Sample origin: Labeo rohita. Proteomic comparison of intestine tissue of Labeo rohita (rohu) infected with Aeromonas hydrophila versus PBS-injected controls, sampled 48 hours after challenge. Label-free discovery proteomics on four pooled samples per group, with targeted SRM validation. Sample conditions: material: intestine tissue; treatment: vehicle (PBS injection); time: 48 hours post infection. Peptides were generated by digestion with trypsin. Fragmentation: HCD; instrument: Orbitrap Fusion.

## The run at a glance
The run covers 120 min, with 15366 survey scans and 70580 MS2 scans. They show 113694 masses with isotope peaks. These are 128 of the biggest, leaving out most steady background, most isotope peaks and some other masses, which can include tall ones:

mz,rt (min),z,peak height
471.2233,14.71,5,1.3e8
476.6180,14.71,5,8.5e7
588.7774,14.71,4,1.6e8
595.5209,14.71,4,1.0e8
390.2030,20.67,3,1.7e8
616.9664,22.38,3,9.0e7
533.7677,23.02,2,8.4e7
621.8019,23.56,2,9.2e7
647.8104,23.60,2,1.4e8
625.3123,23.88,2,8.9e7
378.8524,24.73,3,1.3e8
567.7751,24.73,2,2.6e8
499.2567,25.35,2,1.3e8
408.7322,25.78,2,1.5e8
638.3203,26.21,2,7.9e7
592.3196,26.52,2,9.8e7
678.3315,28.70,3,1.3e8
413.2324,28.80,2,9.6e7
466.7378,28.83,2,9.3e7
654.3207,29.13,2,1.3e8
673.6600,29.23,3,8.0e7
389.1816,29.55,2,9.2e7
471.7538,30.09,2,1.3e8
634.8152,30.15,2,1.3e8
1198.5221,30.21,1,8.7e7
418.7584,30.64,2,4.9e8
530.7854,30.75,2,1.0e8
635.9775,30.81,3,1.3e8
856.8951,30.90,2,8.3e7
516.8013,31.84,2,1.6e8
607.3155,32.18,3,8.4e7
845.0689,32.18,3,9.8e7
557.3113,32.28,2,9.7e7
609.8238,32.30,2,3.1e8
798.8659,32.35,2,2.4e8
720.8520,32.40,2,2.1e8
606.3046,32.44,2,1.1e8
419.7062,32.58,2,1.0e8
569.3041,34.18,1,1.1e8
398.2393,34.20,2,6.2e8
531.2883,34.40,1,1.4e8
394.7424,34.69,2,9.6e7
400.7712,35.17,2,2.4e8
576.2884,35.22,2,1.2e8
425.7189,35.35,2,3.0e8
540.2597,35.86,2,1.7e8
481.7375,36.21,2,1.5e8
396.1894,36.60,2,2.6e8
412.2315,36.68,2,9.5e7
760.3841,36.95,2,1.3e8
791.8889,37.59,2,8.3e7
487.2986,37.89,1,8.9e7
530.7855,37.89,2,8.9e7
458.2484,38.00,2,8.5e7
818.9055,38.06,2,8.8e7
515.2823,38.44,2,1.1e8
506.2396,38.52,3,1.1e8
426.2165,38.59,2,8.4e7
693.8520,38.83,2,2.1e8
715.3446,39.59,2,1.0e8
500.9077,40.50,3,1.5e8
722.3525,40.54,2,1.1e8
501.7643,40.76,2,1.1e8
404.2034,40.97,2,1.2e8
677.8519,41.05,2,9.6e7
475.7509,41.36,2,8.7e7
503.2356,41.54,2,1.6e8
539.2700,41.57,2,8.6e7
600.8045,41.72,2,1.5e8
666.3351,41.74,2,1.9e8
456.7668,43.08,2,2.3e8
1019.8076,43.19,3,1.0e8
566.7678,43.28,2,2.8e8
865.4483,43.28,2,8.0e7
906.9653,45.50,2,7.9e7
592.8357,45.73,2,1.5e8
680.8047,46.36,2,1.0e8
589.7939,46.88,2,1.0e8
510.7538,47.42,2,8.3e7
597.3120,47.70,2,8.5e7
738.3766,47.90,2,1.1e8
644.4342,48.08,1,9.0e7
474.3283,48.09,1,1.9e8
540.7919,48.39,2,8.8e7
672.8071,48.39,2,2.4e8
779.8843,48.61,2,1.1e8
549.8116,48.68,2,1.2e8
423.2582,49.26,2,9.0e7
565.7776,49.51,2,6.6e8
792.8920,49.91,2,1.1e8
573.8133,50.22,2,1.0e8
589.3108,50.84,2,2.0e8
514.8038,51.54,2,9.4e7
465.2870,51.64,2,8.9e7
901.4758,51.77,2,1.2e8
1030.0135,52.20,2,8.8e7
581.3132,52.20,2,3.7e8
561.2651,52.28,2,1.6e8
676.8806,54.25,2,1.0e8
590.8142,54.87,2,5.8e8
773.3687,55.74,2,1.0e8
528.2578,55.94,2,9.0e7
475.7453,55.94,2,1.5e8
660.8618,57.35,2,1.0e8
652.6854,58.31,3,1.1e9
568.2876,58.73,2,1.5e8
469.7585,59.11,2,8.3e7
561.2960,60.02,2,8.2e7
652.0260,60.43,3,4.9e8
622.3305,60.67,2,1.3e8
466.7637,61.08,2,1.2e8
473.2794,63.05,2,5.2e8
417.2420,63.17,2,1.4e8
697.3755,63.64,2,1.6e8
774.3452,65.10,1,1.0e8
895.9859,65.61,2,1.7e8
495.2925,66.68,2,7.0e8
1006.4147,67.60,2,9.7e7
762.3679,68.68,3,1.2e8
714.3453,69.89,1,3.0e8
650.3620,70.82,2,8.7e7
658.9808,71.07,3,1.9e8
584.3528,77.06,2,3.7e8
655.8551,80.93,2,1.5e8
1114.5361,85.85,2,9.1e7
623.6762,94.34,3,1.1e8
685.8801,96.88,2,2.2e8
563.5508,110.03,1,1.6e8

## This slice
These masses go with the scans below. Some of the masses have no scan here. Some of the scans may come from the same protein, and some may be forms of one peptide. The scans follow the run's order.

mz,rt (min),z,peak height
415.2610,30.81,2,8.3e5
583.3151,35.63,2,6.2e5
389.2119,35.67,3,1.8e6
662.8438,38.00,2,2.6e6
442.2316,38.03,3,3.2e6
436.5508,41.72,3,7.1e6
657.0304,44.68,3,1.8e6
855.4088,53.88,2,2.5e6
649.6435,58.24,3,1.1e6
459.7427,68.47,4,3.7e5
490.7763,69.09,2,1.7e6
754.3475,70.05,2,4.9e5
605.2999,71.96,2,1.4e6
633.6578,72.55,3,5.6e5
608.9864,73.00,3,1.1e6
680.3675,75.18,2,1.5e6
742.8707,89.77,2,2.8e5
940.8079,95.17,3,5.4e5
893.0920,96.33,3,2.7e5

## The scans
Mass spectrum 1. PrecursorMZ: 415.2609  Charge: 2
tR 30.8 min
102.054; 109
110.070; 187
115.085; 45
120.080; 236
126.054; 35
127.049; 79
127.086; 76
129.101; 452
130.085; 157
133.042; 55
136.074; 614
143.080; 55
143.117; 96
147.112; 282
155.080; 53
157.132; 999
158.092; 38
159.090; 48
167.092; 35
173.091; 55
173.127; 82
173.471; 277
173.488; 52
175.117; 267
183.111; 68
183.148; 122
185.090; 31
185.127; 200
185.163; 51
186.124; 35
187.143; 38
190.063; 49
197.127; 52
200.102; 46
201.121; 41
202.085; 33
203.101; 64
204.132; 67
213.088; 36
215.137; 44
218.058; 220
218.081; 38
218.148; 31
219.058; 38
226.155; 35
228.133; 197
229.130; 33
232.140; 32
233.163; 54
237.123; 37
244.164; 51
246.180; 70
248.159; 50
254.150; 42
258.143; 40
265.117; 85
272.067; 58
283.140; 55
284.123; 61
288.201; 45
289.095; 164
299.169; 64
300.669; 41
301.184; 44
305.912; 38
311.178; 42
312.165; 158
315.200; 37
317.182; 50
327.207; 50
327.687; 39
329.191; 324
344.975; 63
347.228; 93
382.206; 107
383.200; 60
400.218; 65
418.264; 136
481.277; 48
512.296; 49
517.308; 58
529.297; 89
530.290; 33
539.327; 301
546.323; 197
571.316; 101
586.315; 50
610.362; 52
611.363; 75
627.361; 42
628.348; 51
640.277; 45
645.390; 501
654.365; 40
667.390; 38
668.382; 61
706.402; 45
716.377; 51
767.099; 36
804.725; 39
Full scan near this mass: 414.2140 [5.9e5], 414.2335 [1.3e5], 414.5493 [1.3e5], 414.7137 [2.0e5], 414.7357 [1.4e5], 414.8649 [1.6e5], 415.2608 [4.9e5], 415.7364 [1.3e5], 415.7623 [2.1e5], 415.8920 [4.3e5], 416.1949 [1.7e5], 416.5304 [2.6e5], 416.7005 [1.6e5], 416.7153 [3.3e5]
Likeliest peptide: AIVQATVK
Probability correct: 0.95
Source protein: Aminoacyl tRNA synthase complex-interacting multifunctional protein 1 (H4Q32_004865, A0ABQ8MZD7)
Ions assigned: 129.101 y1-18, 130.085 y1-17, 147.112 y1, 157.132 a2, 185.127 b2, 201.121 y4-17^2+, 246.180 y2, 299.169 VQA internal, 347.228 y3, 400.218 VQAT internal, 418.264 y4, 529.297 y5-17, 546.323 y5, 645.390 y6
Probably co-isolated: C(cam)GAPLPGR [z=2] - 175.117 y1, 218.058 b2, 232.140 y2, 289.095 b3, 329.191 y3, 539.327 y5, 610.362 y6

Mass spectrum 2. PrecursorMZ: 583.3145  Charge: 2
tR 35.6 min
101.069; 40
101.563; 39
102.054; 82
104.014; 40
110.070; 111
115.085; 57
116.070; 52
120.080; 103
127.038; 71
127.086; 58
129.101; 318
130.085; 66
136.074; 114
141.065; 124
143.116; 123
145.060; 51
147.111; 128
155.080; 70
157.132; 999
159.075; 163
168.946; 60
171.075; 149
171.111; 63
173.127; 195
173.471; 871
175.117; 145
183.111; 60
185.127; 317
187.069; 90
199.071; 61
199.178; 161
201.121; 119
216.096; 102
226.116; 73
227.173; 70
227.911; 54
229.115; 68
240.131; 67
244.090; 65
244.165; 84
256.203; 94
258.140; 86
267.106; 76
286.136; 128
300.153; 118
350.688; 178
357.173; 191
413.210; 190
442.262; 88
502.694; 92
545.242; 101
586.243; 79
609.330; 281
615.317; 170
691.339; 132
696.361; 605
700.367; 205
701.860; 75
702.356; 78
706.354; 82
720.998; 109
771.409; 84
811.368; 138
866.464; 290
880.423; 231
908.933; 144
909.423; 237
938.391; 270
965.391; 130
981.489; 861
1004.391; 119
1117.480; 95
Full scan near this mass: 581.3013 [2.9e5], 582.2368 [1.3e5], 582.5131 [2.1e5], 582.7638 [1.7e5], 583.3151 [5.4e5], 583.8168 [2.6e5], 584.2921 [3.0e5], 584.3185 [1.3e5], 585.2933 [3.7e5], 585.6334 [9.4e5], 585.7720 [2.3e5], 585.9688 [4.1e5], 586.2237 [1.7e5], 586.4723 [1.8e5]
Likeliest peptide: AIDGISPVHEK
Probability correct: 0.99
Source protein: Lysosome membrane 2-like protein (ROHU_009583, A0A498M7K2)
Ions assigned: 102.054 immonium E, 110.070 immonium H, 129.101 y1-18, 130.085 y1-17, 147.111 y1, 157.132 a2, 185.127 b2, 258.140 y2-18, 286.136 IDG internal, 300.153 b3, 357.173 b4, 413.210 y3, 609.330 y5, 696.361 y6, 866.464 y8, 981.489 y9

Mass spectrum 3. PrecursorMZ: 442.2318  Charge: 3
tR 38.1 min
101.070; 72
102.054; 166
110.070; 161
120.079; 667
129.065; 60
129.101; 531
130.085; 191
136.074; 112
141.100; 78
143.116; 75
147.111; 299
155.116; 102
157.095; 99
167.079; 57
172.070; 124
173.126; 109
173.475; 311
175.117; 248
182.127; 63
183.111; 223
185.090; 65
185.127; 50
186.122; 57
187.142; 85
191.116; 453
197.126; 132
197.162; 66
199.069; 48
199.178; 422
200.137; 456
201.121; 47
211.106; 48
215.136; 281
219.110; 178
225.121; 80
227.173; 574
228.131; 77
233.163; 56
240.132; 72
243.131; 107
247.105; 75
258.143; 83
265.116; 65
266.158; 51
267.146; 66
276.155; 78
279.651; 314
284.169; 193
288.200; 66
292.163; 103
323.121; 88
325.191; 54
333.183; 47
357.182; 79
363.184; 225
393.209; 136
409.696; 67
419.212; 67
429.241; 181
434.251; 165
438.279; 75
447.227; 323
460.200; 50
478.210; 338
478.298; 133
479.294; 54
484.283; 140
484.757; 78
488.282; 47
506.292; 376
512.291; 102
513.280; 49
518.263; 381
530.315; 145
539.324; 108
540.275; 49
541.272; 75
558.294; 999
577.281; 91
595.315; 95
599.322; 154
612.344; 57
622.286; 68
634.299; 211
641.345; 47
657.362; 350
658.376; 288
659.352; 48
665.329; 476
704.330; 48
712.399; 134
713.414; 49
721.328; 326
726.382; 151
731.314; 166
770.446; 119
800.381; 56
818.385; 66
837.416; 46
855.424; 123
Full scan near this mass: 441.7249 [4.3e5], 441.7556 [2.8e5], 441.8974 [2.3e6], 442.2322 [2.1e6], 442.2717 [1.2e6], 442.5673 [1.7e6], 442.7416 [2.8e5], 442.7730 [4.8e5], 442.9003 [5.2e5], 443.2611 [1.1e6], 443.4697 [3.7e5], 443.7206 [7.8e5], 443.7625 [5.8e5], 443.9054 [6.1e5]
Likeliest peptide: NLELENQSLHK
Probability correct: 0.90
Source protein: Elongation factor 1-delta isoform X1 (ROHU_014578, A0A498NSH4)
Ions assigned: 101.070 immonium Q, 102.054 immonium E, 110.070 immonium H, 129.101 y1-18, 130.085 y1-17, 147.111 y1, 200.137 a2, 211.106 b2-17, 228.131 b2, 266.158 y2-18, 267.146 y2-17, 284.169 y2, 419.212 y7-18^2+, 484.283 y4, 484.757 y8^2+, 540.275 y9-18^2+, 595.315 y5-17, 612.344 y5, 726.382 y6, 837.416 y7-18, 855.424 y7
Probably co-isolated: KYTLPSGVDSEK [z=3] - 276.155 y2, 292.163 b2, 363.184 y3, 393.209 b3, 478.210 y4, 506.292 b4, 577.281 y5, 634.299 y6, 721.328 y7, 818.385 y8

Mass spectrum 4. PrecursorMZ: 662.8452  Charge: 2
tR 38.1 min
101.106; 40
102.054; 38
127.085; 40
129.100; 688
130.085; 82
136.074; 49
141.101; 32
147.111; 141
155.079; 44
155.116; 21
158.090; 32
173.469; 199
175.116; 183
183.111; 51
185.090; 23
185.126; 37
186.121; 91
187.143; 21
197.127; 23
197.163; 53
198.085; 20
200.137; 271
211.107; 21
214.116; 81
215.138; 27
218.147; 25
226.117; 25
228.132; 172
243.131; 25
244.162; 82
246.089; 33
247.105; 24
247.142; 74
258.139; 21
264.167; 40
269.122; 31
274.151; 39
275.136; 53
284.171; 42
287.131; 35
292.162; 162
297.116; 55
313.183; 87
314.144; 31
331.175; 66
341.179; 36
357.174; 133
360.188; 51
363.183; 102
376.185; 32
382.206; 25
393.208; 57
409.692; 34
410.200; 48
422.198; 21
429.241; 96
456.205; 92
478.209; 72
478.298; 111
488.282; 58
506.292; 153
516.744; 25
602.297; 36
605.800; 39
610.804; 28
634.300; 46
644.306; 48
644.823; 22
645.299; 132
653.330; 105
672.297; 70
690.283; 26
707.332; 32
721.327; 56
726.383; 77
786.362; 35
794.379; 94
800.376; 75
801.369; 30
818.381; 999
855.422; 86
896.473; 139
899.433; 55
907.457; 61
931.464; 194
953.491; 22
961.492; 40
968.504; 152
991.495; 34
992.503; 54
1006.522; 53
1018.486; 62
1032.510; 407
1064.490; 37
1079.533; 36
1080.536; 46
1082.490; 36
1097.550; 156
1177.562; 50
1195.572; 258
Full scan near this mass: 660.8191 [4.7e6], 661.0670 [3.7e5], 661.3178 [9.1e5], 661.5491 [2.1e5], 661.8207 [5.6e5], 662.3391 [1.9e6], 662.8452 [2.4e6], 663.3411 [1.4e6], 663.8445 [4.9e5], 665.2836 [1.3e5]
The same neutral mass as scan 3, in a different charge state and at about the same time. The peaks in common include that scan's b2, y1, y2, y6 and y7.
Likeliest peptide: NLELENQSLHK
Probability correct: 0.90
Source protein: Elongation factor 1-delta isoform X1 (ROHU_014578, A0A498NSH4)
Ions assigned: 101.106 immonium K, 102.054 immonium E, 129.100 y1-18, 130.085 y1-17, 147.111 y1, 200.137 a2, 211.107 b2-17, 228.132 b2, 284.171 y2, 357.174 b3, 726.383 y6, 855.422 y7, 968.504 y8, 1079.533 y9-18, 1080.536 y9-17, 1097.550 y9
Probably co-isolated: KYTLPSGVDSEK [z=2] - 292.162 b2, 363.183 y3, 393.208 b3, 478.209 y4, 506.292 b4, 634.300 y6, 721.327 y7, 818.381 y8, 931.464 y9, 961.492 b9, 1032.510 y10, 1177.562 b11, 1195.572 y11

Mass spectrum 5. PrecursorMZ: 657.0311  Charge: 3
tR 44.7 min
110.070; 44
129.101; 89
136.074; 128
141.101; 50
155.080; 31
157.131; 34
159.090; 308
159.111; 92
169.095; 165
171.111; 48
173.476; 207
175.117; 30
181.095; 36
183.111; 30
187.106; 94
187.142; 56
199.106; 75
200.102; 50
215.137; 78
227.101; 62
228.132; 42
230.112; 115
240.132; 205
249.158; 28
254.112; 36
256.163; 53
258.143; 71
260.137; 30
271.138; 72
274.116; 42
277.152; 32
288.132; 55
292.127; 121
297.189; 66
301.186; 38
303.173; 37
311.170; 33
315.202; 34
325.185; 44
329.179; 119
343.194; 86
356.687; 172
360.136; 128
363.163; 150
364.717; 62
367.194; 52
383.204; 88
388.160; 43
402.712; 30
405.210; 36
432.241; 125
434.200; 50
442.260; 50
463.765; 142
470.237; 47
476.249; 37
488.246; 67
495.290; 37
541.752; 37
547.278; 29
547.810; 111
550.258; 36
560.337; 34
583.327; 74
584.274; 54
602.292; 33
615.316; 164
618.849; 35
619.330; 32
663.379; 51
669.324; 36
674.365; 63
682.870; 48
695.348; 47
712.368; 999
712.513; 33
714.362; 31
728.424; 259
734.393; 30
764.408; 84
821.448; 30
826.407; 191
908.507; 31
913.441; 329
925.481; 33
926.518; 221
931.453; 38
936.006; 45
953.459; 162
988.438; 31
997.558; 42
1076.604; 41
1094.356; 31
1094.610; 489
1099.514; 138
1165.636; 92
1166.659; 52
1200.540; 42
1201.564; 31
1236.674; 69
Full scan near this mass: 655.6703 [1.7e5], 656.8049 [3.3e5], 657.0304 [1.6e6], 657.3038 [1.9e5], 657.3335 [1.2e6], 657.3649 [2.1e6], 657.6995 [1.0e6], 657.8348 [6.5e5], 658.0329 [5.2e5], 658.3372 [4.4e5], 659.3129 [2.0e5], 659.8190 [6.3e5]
Likeliest peptide: VSAALYQAAPAPTPAKPTSK
Probability correct: 0.99
Source protein: Dolichyl-diphosphooligosaccharide--protein glycosyltransferase subunit KCP2 (H4Q32_017652, A0ABQ8LXB4)
Ions assigned: 129.101 y1-18, 136.074 immonium Y, 159.111 a2, 169.095 b2-18, 187.106 b2, 230.112 SAA internal, 240.132 b3-18, 256.163 AAL internal, 258.143 b3, 271.138 QAA internal, 297.189 PAK internal, 301.186 a4, 311.170 b4-18, 329.179 b4, 343.194 SAAL internal, 363.163 YQA internal, 364.717 y7^2+, 367.194 PAPT internal, 405.210 LYQ internal, 432.241 y4, 434.200 YQAA internal, 442.260 b5, 463.765 y9^2+, 476.249 ALYQ internal, 495.290 PTPAK internal, 547.810 y11^2+, 560.337 y5, 583.327 y12^2+, 618.849 y13^2+, 674.365 y14-17^2+, 682.870 y14^2+, 728.424 y7, 764.408 y15^2+, 908.507 y9-18, 926.518 y9, 997.558 y10, 1076.604 y11-18, 1094.610 y11, 1165.636 y12, 1236.674 y13
Probably co-isolated: ITWSNPPSQGAR [z=2] - 175.117 y1, 215.137 b2, 303.173 y3, 488.246 b4, 602.292 b5, 615.316 y6, 712.368 y7, 826.407 y8, 913.441 y9, 1099.514 y10

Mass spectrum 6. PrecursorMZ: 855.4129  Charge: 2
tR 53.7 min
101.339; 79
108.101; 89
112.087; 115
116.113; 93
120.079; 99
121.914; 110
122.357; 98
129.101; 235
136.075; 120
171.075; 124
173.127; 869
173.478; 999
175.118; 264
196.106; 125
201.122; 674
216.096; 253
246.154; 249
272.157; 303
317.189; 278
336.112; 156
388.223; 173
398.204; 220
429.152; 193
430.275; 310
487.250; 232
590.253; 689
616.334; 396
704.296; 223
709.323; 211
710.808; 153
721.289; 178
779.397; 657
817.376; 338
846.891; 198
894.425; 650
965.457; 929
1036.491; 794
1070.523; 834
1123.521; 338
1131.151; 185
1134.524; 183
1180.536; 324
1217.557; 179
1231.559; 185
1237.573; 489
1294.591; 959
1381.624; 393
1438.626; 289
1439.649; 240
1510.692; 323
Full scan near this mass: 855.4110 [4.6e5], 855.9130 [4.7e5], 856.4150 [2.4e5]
Likeliest peptide: SLAGSGGGSAADYGELAAR
Probability correct: 0.99
Source protein: Elongation factor 1-delta isoform X1 (ROHU_014578, A0A498NSH4)
Ions assigned: 112.087 immonium R-17, 136.075 immonium Y, 173.127 a2, 175.118 y1, 201.122 b2, 216.096 AGS internal, 246.154 y2, 272.157 b3, 317.189 y3, 398.204 b5-18, 430.275 y4, 616.334 y6, 779.397 y7, 846.891 prec-17^2+, 894.425 y8, 965.457 y9, 1036.491 y10, 1123.521 y11, 1180.536 y12, 1237.573 y13, 1294.591 y14, 1381.624 y15, 1438.626 y16

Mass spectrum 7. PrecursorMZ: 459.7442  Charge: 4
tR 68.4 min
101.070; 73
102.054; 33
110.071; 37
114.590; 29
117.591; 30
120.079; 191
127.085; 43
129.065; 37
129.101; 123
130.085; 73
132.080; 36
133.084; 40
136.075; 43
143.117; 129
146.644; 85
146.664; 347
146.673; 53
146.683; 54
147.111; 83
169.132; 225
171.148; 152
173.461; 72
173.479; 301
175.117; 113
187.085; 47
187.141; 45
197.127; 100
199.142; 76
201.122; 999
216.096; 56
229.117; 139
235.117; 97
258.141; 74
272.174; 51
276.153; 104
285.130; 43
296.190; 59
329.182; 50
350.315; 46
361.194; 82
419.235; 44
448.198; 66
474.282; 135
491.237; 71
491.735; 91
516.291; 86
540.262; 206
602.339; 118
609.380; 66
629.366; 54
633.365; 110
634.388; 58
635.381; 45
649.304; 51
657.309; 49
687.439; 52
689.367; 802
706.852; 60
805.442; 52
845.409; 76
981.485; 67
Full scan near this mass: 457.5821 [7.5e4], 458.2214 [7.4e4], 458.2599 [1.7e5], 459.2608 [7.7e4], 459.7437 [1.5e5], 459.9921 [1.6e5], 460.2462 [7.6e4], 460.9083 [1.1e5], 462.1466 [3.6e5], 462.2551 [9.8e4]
Likeliest peptide: GAPVVVSFPHFHLGDEK
Probability correct: 0.90
Source protein: Lysosome membrane 2-like protein (ROHU_009583, A0A498M7K2)
Ions assigned: 101.070 a2, 102.054 immonium E, 110.071 immonium H, 120.079 immonium F, 129.065 b2, 129.101 y1-18, 130.085 y1-17, 147.111 y1, 187.085 y3-18^2+, 258.141 y2-18, 276.153 y2, 448.198 y4, 491.735 y8^2+, 540.262 y9^2+, 657.309 y11^2+, 706.852 y12^2+, 845.409 y7

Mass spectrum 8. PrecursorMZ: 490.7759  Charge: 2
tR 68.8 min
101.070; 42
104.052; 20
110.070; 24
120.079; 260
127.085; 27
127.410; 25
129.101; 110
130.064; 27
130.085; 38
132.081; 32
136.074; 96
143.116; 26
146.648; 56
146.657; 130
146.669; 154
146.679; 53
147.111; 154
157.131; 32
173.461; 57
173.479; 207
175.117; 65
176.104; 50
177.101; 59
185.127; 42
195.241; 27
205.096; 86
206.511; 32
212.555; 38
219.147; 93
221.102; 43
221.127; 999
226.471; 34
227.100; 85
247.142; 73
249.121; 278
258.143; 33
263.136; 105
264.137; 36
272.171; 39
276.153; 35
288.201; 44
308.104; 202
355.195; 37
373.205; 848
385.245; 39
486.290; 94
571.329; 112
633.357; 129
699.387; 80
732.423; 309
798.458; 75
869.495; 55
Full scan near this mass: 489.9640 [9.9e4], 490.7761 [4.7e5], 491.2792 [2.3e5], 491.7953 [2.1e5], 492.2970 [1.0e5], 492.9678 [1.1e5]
Likeliest peptide: TFVFLPEK
Probability correct: 0.99
Source protein: Lysosome membrane 2-like protein (ROHU_009583, A0A498M7K2)
Ions assigned: 120.079 immonium F, 129.101 y1-18, 130.085 y1-17, 147.111 y1, 219.147 FV-28 internal, 221.127 a2, 227.100 PE internal, 247.142 FV internal, 249.121 b2, 258.143 y2-18, 276.153 y2, 355.195 y3-18, 373.205 y3, 486.290 y4, 633.357 y5, 732.423 y6

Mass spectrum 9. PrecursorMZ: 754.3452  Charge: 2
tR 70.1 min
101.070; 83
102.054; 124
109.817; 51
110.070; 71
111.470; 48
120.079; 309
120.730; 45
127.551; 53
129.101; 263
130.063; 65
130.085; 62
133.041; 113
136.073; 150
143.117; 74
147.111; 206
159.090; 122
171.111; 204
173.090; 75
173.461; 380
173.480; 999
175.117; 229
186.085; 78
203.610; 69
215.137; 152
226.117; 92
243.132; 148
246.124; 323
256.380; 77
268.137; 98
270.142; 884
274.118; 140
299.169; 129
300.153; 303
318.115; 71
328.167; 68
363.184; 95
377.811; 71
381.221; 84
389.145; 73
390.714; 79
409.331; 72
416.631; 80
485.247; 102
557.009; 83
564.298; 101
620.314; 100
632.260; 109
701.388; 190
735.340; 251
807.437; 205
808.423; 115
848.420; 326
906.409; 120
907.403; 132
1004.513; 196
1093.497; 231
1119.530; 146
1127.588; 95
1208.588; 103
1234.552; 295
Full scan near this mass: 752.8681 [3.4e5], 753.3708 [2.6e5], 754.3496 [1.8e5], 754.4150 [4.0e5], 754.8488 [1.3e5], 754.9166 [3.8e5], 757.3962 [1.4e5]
Likeliest peptide: C(cam)LDDGVLDVSVC(cam)R
Probability correct: 0.99
Source protein: Lysosome membrane 2-like protein (ROHU_009583, A0A498M7K2)
Ions assigned: 133.041 a1, 175.117 y1, 246.124 a2, 274.118 b2, 318.115 y2-17, 389.145 b3, 620.314 y5, 735.340 y6, 848.420 y7, 1004.513 y9, 1119.530 y10, 1234.552 y11

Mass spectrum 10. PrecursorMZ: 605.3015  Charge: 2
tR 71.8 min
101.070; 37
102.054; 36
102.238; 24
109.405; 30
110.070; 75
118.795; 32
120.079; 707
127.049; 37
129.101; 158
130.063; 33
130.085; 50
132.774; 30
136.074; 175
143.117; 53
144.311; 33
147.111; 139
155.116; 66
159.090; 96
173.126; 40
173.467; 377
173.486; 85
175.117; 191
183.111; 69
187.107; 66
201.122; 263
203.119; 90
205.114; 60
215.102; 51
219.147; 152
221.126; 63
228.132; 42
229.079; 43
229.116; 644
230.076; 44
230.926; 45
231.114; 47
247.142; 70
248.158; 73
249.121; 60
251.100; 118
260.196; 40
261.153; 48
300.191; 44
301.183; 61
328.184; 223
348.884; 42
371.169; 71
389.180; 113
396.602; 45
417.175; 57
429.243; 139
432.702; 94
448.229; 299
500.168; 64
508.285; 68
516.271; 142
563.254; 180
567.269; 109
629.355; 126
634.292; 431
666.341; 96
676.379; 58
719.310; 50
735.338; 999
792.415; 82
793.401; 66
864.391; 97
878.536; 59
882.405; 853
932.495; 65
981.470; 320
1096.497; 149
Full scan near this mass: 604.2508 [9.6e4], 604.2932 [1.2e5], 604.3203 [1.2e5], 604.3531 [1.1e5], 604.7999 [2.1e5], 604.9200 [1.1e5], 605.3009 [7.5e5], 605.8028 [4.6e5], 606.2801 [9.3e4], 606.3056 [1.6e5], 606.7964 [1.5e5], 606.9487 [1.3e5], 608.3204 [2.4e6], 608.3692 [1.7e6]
Likeliest peptide: LDVFTADLC(cam)R
Probability correct: 0.99
Source protein: Lysosome membrane 2-like protein (ROHU_009583, A0A498M7K2)
Ions assigned: 120.079 immonium F, 175.117 y1, 187.107 DV-28 internal, 201.122 a2, 215.102 DV internal, 219.147 VF-28 internal, 221.126 FT-28 internal, 229.116 b2, 247.142 VF internal, 249.121 FT internal, 300.191 a3, 328.184 b3, 432.702 y7-18^2+, 448.229 y3, 563.254 y4, 634.292 y5, 735.338 y6, 864.391 y7-18, 882.405 y7, 981.470 y8, 1096.497 y9

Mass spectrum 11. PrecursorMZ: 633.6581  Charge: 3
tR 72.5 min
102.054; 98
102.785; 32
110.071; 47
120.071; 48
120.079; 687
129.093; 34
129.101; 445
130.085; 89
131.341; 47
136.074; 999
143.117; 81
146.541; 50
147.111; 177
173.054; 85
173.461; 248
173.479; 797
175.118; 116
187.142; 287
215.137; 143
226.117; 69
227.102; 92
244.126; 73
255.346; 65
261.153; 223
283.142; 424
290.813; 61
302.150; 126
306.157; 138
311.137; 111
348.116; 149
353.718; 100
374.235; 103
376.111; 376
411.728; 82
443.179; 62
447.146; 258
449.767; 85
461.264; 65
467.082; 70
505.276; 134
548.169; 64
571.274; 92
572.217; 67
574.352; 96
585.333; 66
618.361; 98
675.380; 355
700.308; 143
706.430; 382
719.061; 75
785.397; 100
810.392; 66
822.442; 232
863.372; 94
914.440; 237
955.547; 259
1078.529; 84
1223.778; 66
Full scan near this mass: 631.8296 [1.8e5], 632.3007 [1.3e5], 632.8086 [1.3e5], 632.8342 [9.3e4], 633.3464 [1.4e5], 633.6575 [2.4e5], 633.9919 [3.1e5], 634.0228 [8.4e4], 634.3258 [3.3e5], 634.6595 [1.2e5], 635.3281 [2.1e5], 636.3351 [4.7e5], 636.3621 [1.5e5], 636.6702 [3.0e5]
Likeliest peptide: TIKPETDEYFGLMLNK
Probability correct: 0.99
Source protein: Lysosome membrane 2-like protein (ROHU_009583, A0A498M7K2)
Ions assigned: 102.054 immonium E, 120.079 immonium F, 129.101 y1-18, 130.085 y1-17, 136.074 immonium Y, 147.111 y1, 187.142 a2, 215.137 b2, 227.102 PE internal, 244.126 y2-17, 261.153 y2, 283.142 YF-28 internal, 302.150 GLM internal, 311.137 YF internal, 374.235 y3, 411.728 y7^2+, 505.276 y4, 572.217 PETDE internal, 618.361 y5, 675.380 y6, 785.397 b7, 822.442 y7, 914.440 b8

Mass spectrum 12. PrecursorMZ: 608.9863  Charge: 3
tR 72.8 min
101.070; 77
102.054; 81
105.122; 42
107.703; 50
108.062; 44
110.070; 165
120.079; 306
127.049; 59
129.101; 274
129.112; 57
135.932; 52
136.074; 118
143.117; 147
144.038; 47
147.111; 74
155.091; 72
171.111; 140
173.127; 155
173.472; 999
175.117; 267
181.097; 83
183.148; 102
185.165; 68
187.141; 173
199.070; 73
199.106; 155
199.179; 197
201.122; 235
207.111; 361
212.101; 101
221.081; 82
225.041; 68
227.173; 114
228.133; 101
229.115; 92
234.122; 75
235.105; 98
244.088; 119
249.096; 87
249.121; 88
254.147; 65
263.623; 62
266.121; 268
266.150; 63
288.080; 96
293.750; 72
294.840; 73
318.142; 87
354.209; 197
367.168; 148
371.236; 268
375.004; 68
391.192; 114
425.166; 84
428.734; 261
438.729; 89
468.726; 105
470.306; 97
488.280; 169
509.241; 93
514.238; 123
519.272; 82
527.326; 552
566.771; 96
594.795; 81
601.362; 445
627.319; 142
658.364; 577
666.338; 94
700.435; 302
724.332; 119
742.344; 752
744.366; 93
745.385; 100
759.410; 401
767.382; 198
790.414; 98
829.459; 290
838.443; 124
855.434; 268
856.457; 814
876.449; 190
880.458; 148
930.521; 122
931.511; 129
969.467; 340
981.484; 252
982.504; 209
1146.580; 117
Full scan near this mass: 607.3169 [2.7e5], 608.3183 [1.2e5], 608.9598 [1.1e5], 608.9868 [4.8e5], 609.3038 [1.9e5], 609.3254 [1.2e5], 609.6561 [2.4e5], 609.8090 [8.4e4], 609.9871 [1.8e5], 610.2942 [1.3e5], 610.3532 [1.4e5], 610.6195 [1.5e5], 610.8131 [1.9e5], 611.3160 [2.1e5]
Likeliest peptide: HQTFLDLNPTMGVPVR
Probability correct: 0.99
Source protein: Lysosome membrane 2-like protein (ROHU_009583, A0A498M7K2)
Ions assigned: 101.070 immonium Q, 110.070 immonium H, 120.079 immonium F, 129.112 immonium R, 171.111 PT-28 internal, 175.117 y1, 181.097 PT-18 internal, 199.106 PT internal, 201.122 LD-28 internal, 212.101 NP internal, 228.133 LN internal, 229.115 LD internal, 249.096 b2-17, 249.121 TF internal, 254.147 GVP internal, 266.121 b2, 354.209 y3-17, 367.168 b3, 371.236 y3, 428.734 y8^2+, 470.306 y4, 514.238 b4, 527.326 y5, 627.319 b5, 658.364 y6, 724.332 b6-18, 742.344 b6, 759.410 y7, 838.443 y8-18, 855.434 b7, 856.457 y8, 969.467 b8

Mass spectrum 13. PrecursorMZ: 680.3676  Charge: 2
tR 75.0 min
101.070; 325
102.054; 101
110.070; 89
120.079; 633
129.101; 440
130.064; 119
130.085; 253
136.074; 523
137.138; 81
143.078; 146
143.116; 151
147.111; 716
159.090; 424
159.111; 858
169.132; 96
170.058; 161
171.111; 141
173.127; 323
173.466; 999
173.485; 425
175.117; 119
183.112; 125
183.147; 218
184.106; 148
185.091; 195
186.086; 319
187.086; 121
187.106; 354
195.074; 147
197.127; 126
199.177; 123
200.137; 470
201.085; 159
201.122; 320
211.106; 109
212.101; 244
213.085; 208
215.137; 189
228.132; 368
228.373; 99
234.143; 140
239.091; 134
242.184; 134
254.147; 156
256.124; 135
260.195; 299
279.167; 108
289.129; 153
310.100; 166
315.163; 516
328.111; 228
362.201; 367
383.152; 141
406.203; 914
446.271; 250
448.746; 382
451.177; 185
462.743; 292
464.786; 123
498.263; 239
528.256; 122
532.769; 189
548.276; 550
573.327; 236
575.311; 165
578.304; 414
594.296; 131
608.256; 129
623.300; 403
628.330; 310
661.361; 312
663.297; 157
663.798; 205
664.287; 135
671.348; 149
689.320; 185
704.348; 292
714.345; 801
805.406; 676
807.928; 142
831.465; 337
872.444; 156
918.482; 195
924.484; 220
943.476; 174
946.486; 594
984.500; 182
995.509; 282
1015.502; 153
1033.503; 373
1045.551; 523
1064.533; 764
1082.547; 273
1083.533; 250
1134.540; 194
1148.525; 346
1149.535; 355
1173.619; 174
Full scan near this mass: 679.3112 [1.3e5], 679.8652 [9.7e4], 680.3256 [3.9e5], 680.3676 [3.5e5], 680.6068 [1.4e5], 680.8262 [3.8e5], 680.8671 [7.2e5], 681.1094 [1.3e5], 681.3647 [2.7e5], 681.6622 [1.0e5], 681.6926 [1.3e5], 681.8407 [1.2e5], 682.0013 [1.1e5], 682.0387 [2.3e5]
Likeliest peptide: SVQVDGLLWGASK
Probability correct: 0.99
Source protein: Elongation factor 1-delta isoform X1 (ROHU_014578, A0A498NSH4)
Ions assigned: 101.070 immonium Q, 129.101 y1-18, 130.085 y1-17, 147.111 y1, 159.090 immonium W, 159.111 a2, 187.106 b2, 234.143 y2, 315.163 b3, 362.201 y4, 548.276 y5, 578.304 y11-18^2+, 628.330 y12-17^2+, 661.361 y6, 671.348 prec-18^2+, 831.465 y8, 946.486 y9, 1045.551 y10, 1173.619 y11
Probably co-isolated: NPDDLTEEWLK [z=2] - 212.101 b2, 260.195 y2, 446.271 y3, 575.311 y4, 805.406 y6, 918.482 y7

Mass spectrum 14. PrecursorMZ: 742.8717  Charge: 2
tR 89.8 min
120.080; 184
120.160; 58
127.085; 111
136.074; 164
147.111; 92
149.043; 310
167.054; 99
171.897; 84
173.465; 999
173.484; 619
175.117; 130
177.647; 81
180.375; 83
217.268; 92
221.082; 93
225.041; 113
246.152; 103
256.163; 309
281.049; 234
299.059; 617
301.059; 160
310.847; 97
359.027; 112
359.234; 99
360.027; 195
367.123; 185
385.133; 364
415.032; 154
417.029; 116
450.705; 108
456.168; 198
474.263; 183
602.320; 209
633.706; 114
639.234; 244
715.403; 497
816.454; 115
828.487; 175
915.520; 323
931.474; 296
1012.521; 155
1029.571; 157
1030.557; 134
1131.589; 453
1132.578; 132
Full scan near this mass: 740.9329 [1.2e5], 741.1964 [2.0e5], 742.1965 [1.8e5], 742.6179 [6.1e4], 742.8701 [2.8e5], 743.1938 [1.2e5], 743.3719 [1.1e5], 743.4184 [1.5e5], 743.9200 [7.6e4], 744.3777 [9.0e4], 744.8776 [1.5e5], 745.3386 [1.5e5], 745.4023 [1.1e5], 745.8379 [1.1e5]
Likeliest peptide: (pyro)-QDTGANSILQDIAR
Probability correct: 0.99
Source protein: Elongation factor 1-delta isoform X1 (ROHU_014578, A0A498NSH4)
Ions assigned: 175.117 y1, 246.152 y2, 359.234 y3, 367.123 b4-18, 385.133 b4, 456.168 b5, 474.263 y4, 602.320 y5, 639.234 b7-18, 715.403 y6, 828.487 y7, 915.520 y8, 1012.521 y9-17, 1029.571 y9

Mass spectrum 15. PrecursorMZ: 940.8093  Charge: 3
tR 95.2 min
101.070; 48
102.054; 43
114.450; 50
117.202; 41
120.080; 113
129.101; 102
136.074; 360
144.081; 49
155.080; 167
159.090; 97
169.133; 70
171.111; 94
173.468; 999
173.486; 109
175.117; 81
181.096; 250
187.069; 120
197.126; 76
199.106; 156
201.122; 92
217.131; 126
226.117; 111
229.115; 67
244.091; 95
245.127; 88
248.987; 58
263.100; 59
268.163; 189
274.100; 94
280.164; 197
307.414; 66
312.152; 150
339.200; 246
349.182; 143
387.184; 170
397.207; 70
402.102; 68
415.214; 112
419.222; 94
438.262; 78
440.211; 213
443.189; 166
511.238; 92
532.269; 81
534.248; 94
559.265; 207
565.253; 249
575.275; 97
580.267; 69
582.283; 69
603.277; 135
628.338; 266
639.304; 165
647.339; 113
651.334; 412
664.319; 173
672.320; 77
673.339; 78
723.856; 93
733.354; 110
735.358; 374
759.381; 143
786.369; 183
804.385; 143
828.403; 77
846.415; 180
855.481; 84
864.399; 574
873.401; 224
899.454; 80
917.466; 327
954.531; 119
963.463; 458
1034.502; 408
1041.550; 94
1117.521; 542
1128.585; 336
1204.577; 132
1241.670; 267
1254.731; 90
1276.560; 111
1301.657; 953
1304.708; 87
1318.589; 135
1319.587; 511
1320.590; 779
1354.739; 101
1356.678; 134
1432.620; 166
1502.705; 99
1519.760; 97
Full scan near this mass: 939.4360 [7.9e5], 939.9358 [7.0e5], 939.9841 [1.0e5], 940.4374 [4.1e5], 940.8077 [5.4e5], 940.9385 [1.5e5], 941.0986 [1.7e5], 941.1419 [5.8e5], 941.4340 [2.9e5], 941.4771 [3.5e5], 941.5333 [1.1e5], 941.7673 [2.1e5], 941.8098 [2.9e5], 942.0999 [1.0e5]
Likeliest peptide: ISGELFAQAPVDQYPGLAVEAVTDSSR
Probability correct: 0.99
Source protein: Adaptin ear-binding coat-associated 2 (ROHU_008109, A0A498MDM9)
Ions assigned: 101.070 immonium Q, 102.054 immonium E, 120.080 immonium F, 136.074 immonium Y, 175.117 y1, 201.122 b2, 268.163 APV internal, 274.100 SGE internal, 312.152 PVD internal, 339.200 PGLA internal, 349.182 y3, 387.184 b4, 440.211 PVDQ internal, 565.253 y5, 603.277 PVDQY internal, 647.339 b6, 651.334 y13^2+, 664.319 y6, 723.856 y14-18^2+, 735.358 y7, 864.399 y8, 899.454 b9-18, 917.466 b9, 963.463 y9, 1034.502 y10, 1301.657 y13, 1356.678 b13, 1502.705 b14-17

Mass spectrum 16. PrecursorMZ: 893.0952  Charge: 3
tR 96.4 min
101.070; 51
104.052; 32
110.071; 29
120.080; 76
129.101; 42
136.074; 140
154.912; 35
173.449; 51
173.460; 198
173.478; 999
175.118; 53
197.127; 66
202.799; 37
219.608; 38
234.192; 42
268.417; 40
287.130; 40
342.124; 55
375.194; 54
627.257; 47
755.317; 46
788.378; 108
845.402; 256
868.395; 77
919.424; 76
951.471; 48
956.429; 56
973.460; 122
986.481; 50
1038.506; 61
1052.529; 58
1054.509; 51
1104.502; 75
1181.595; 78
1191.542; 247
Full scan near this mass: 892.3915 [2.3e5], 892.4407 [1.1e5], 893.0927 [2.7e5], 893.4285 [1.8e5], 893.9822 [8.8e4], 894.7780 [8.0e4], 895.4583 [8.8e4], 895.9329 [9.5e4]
Likeliest peptide: GLPEDVADQIGQYVSMQGGQDLAER with an M+1 precursor
Probability correct: 0.90
Source protein: histidine--tRNA ligase (ROHU_018894, A0A498NES3)
Ions assigned: 101.070 immonium Q, 104.052 immonium M, 136.074 immonium Y, 175.118 y1, 287.130 y2-17, 342.124 PED internal, 375.194 y3, 627.257 PEDVAD internal, 788.378 y7, 845.402 y8, 956.429 y9-17, 973.460 y9, 1038.506 b10, 1104.502 y10, 1191.542 y11

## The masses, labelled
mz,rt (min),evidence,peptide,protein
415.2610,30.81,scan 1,AIVQATVK,Aminoacyl tRNA synthase complex-interacting multifunctional protein 1 (A0ABQ8MZD7)
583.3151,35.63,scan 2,AIDGISPVHEK,Lysosome membrane 2-like protein (A0A498M7K2)
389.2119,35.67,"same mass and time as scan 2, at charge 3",AIDGISPVHEK,Lysosome membrane 2-like protein (A0A498M7K2)
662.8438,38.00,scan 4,NLELENQSLHK,Elongation factor 1-delta isoform X1 (A0A498NSH4)
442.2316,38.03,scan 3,NLELENQSLHK,Elongation factor 1-delta isoform X1 (A0A498NSH4)
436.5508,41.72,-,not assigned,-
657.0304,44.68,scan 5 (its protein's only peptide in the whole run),VSAALYQAAPAPTPAKPTSK,Dolichyl-diphosphooligosaccharide--protein glycosyltransferase subunit KCP2 (A0ABQ8LXB4) (rests on one peptide)
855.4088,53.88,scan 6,SLAGSGGGSAADYGELAAR,Elongation factor 1-delta isoform X1 (A0A498NSH4)
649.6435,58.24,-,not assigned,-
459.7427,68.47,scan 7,GAPVVVSFPHFHLGDEK,Lysosome membrane 2-like protein (A0A498M7K2)
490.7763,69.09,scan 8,TFVFLPEK,Lysosome membrane 2-like protein (A0A498M7K2)
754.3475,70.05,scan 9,C(cam)LDDGVLDVSVC(cam)R,Lysosome membrane 2-like protein (A0A498M7K2)
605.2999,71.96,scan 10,LDVFTADLC(cam)R,Lysosome membrane 2-like protein (A0A498M7K2)
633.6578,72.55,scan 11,TIKPETDEYFGLMLNK,Lysosome membrane 2-like protein (A0A498M7K2)
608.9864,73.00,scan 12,HQTFLDLNPTMGVPVR,Lysosome membrane 2-like protein (A0A498M7K2)
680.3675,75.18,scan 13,SVQVDGLLWGASK,Elongation factor 1-delta isoform X1 (A0A498NSH4)
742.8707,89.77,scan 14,(pyro)-QDTGANSILQDIAR,Elongation factor 1-delta isoform X1 (A0A498NSH4)
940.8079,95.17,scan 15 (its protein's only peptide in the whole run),ISGELFAQAPVDQYPGLAVEAVTDSSR,Adaptin ear-binding coat-associated 2 (A0A498MDM9) (rests on one peptide)
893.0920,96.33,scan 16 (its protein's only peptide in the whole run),GLPEDVADQIGQYVSMQGGQDLAER with an M+1 precursor,histidine--tRNA ligase (A0A498NES3) (rests on one peptide)

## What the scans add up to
- Scans 2, 7, 8, 9, 10, 11 and 12: 7 peptides of Lysosome membrane 2-like protein (ROHU_009583, A0A498M7K2). These scans cover residues 119-126, 186-201, 262-271, 316-328, 330-346 and 350-376 of its 513 residues.
- Scans 3, 4, 6, 13 and 14: 4 peptides of Elongation factor 1-delta isoform X1 (ROHU_014578, A0A498NSH4). These scans cover residues 317-330, 338-356, 359-369 and 494-506 of its 555 residues.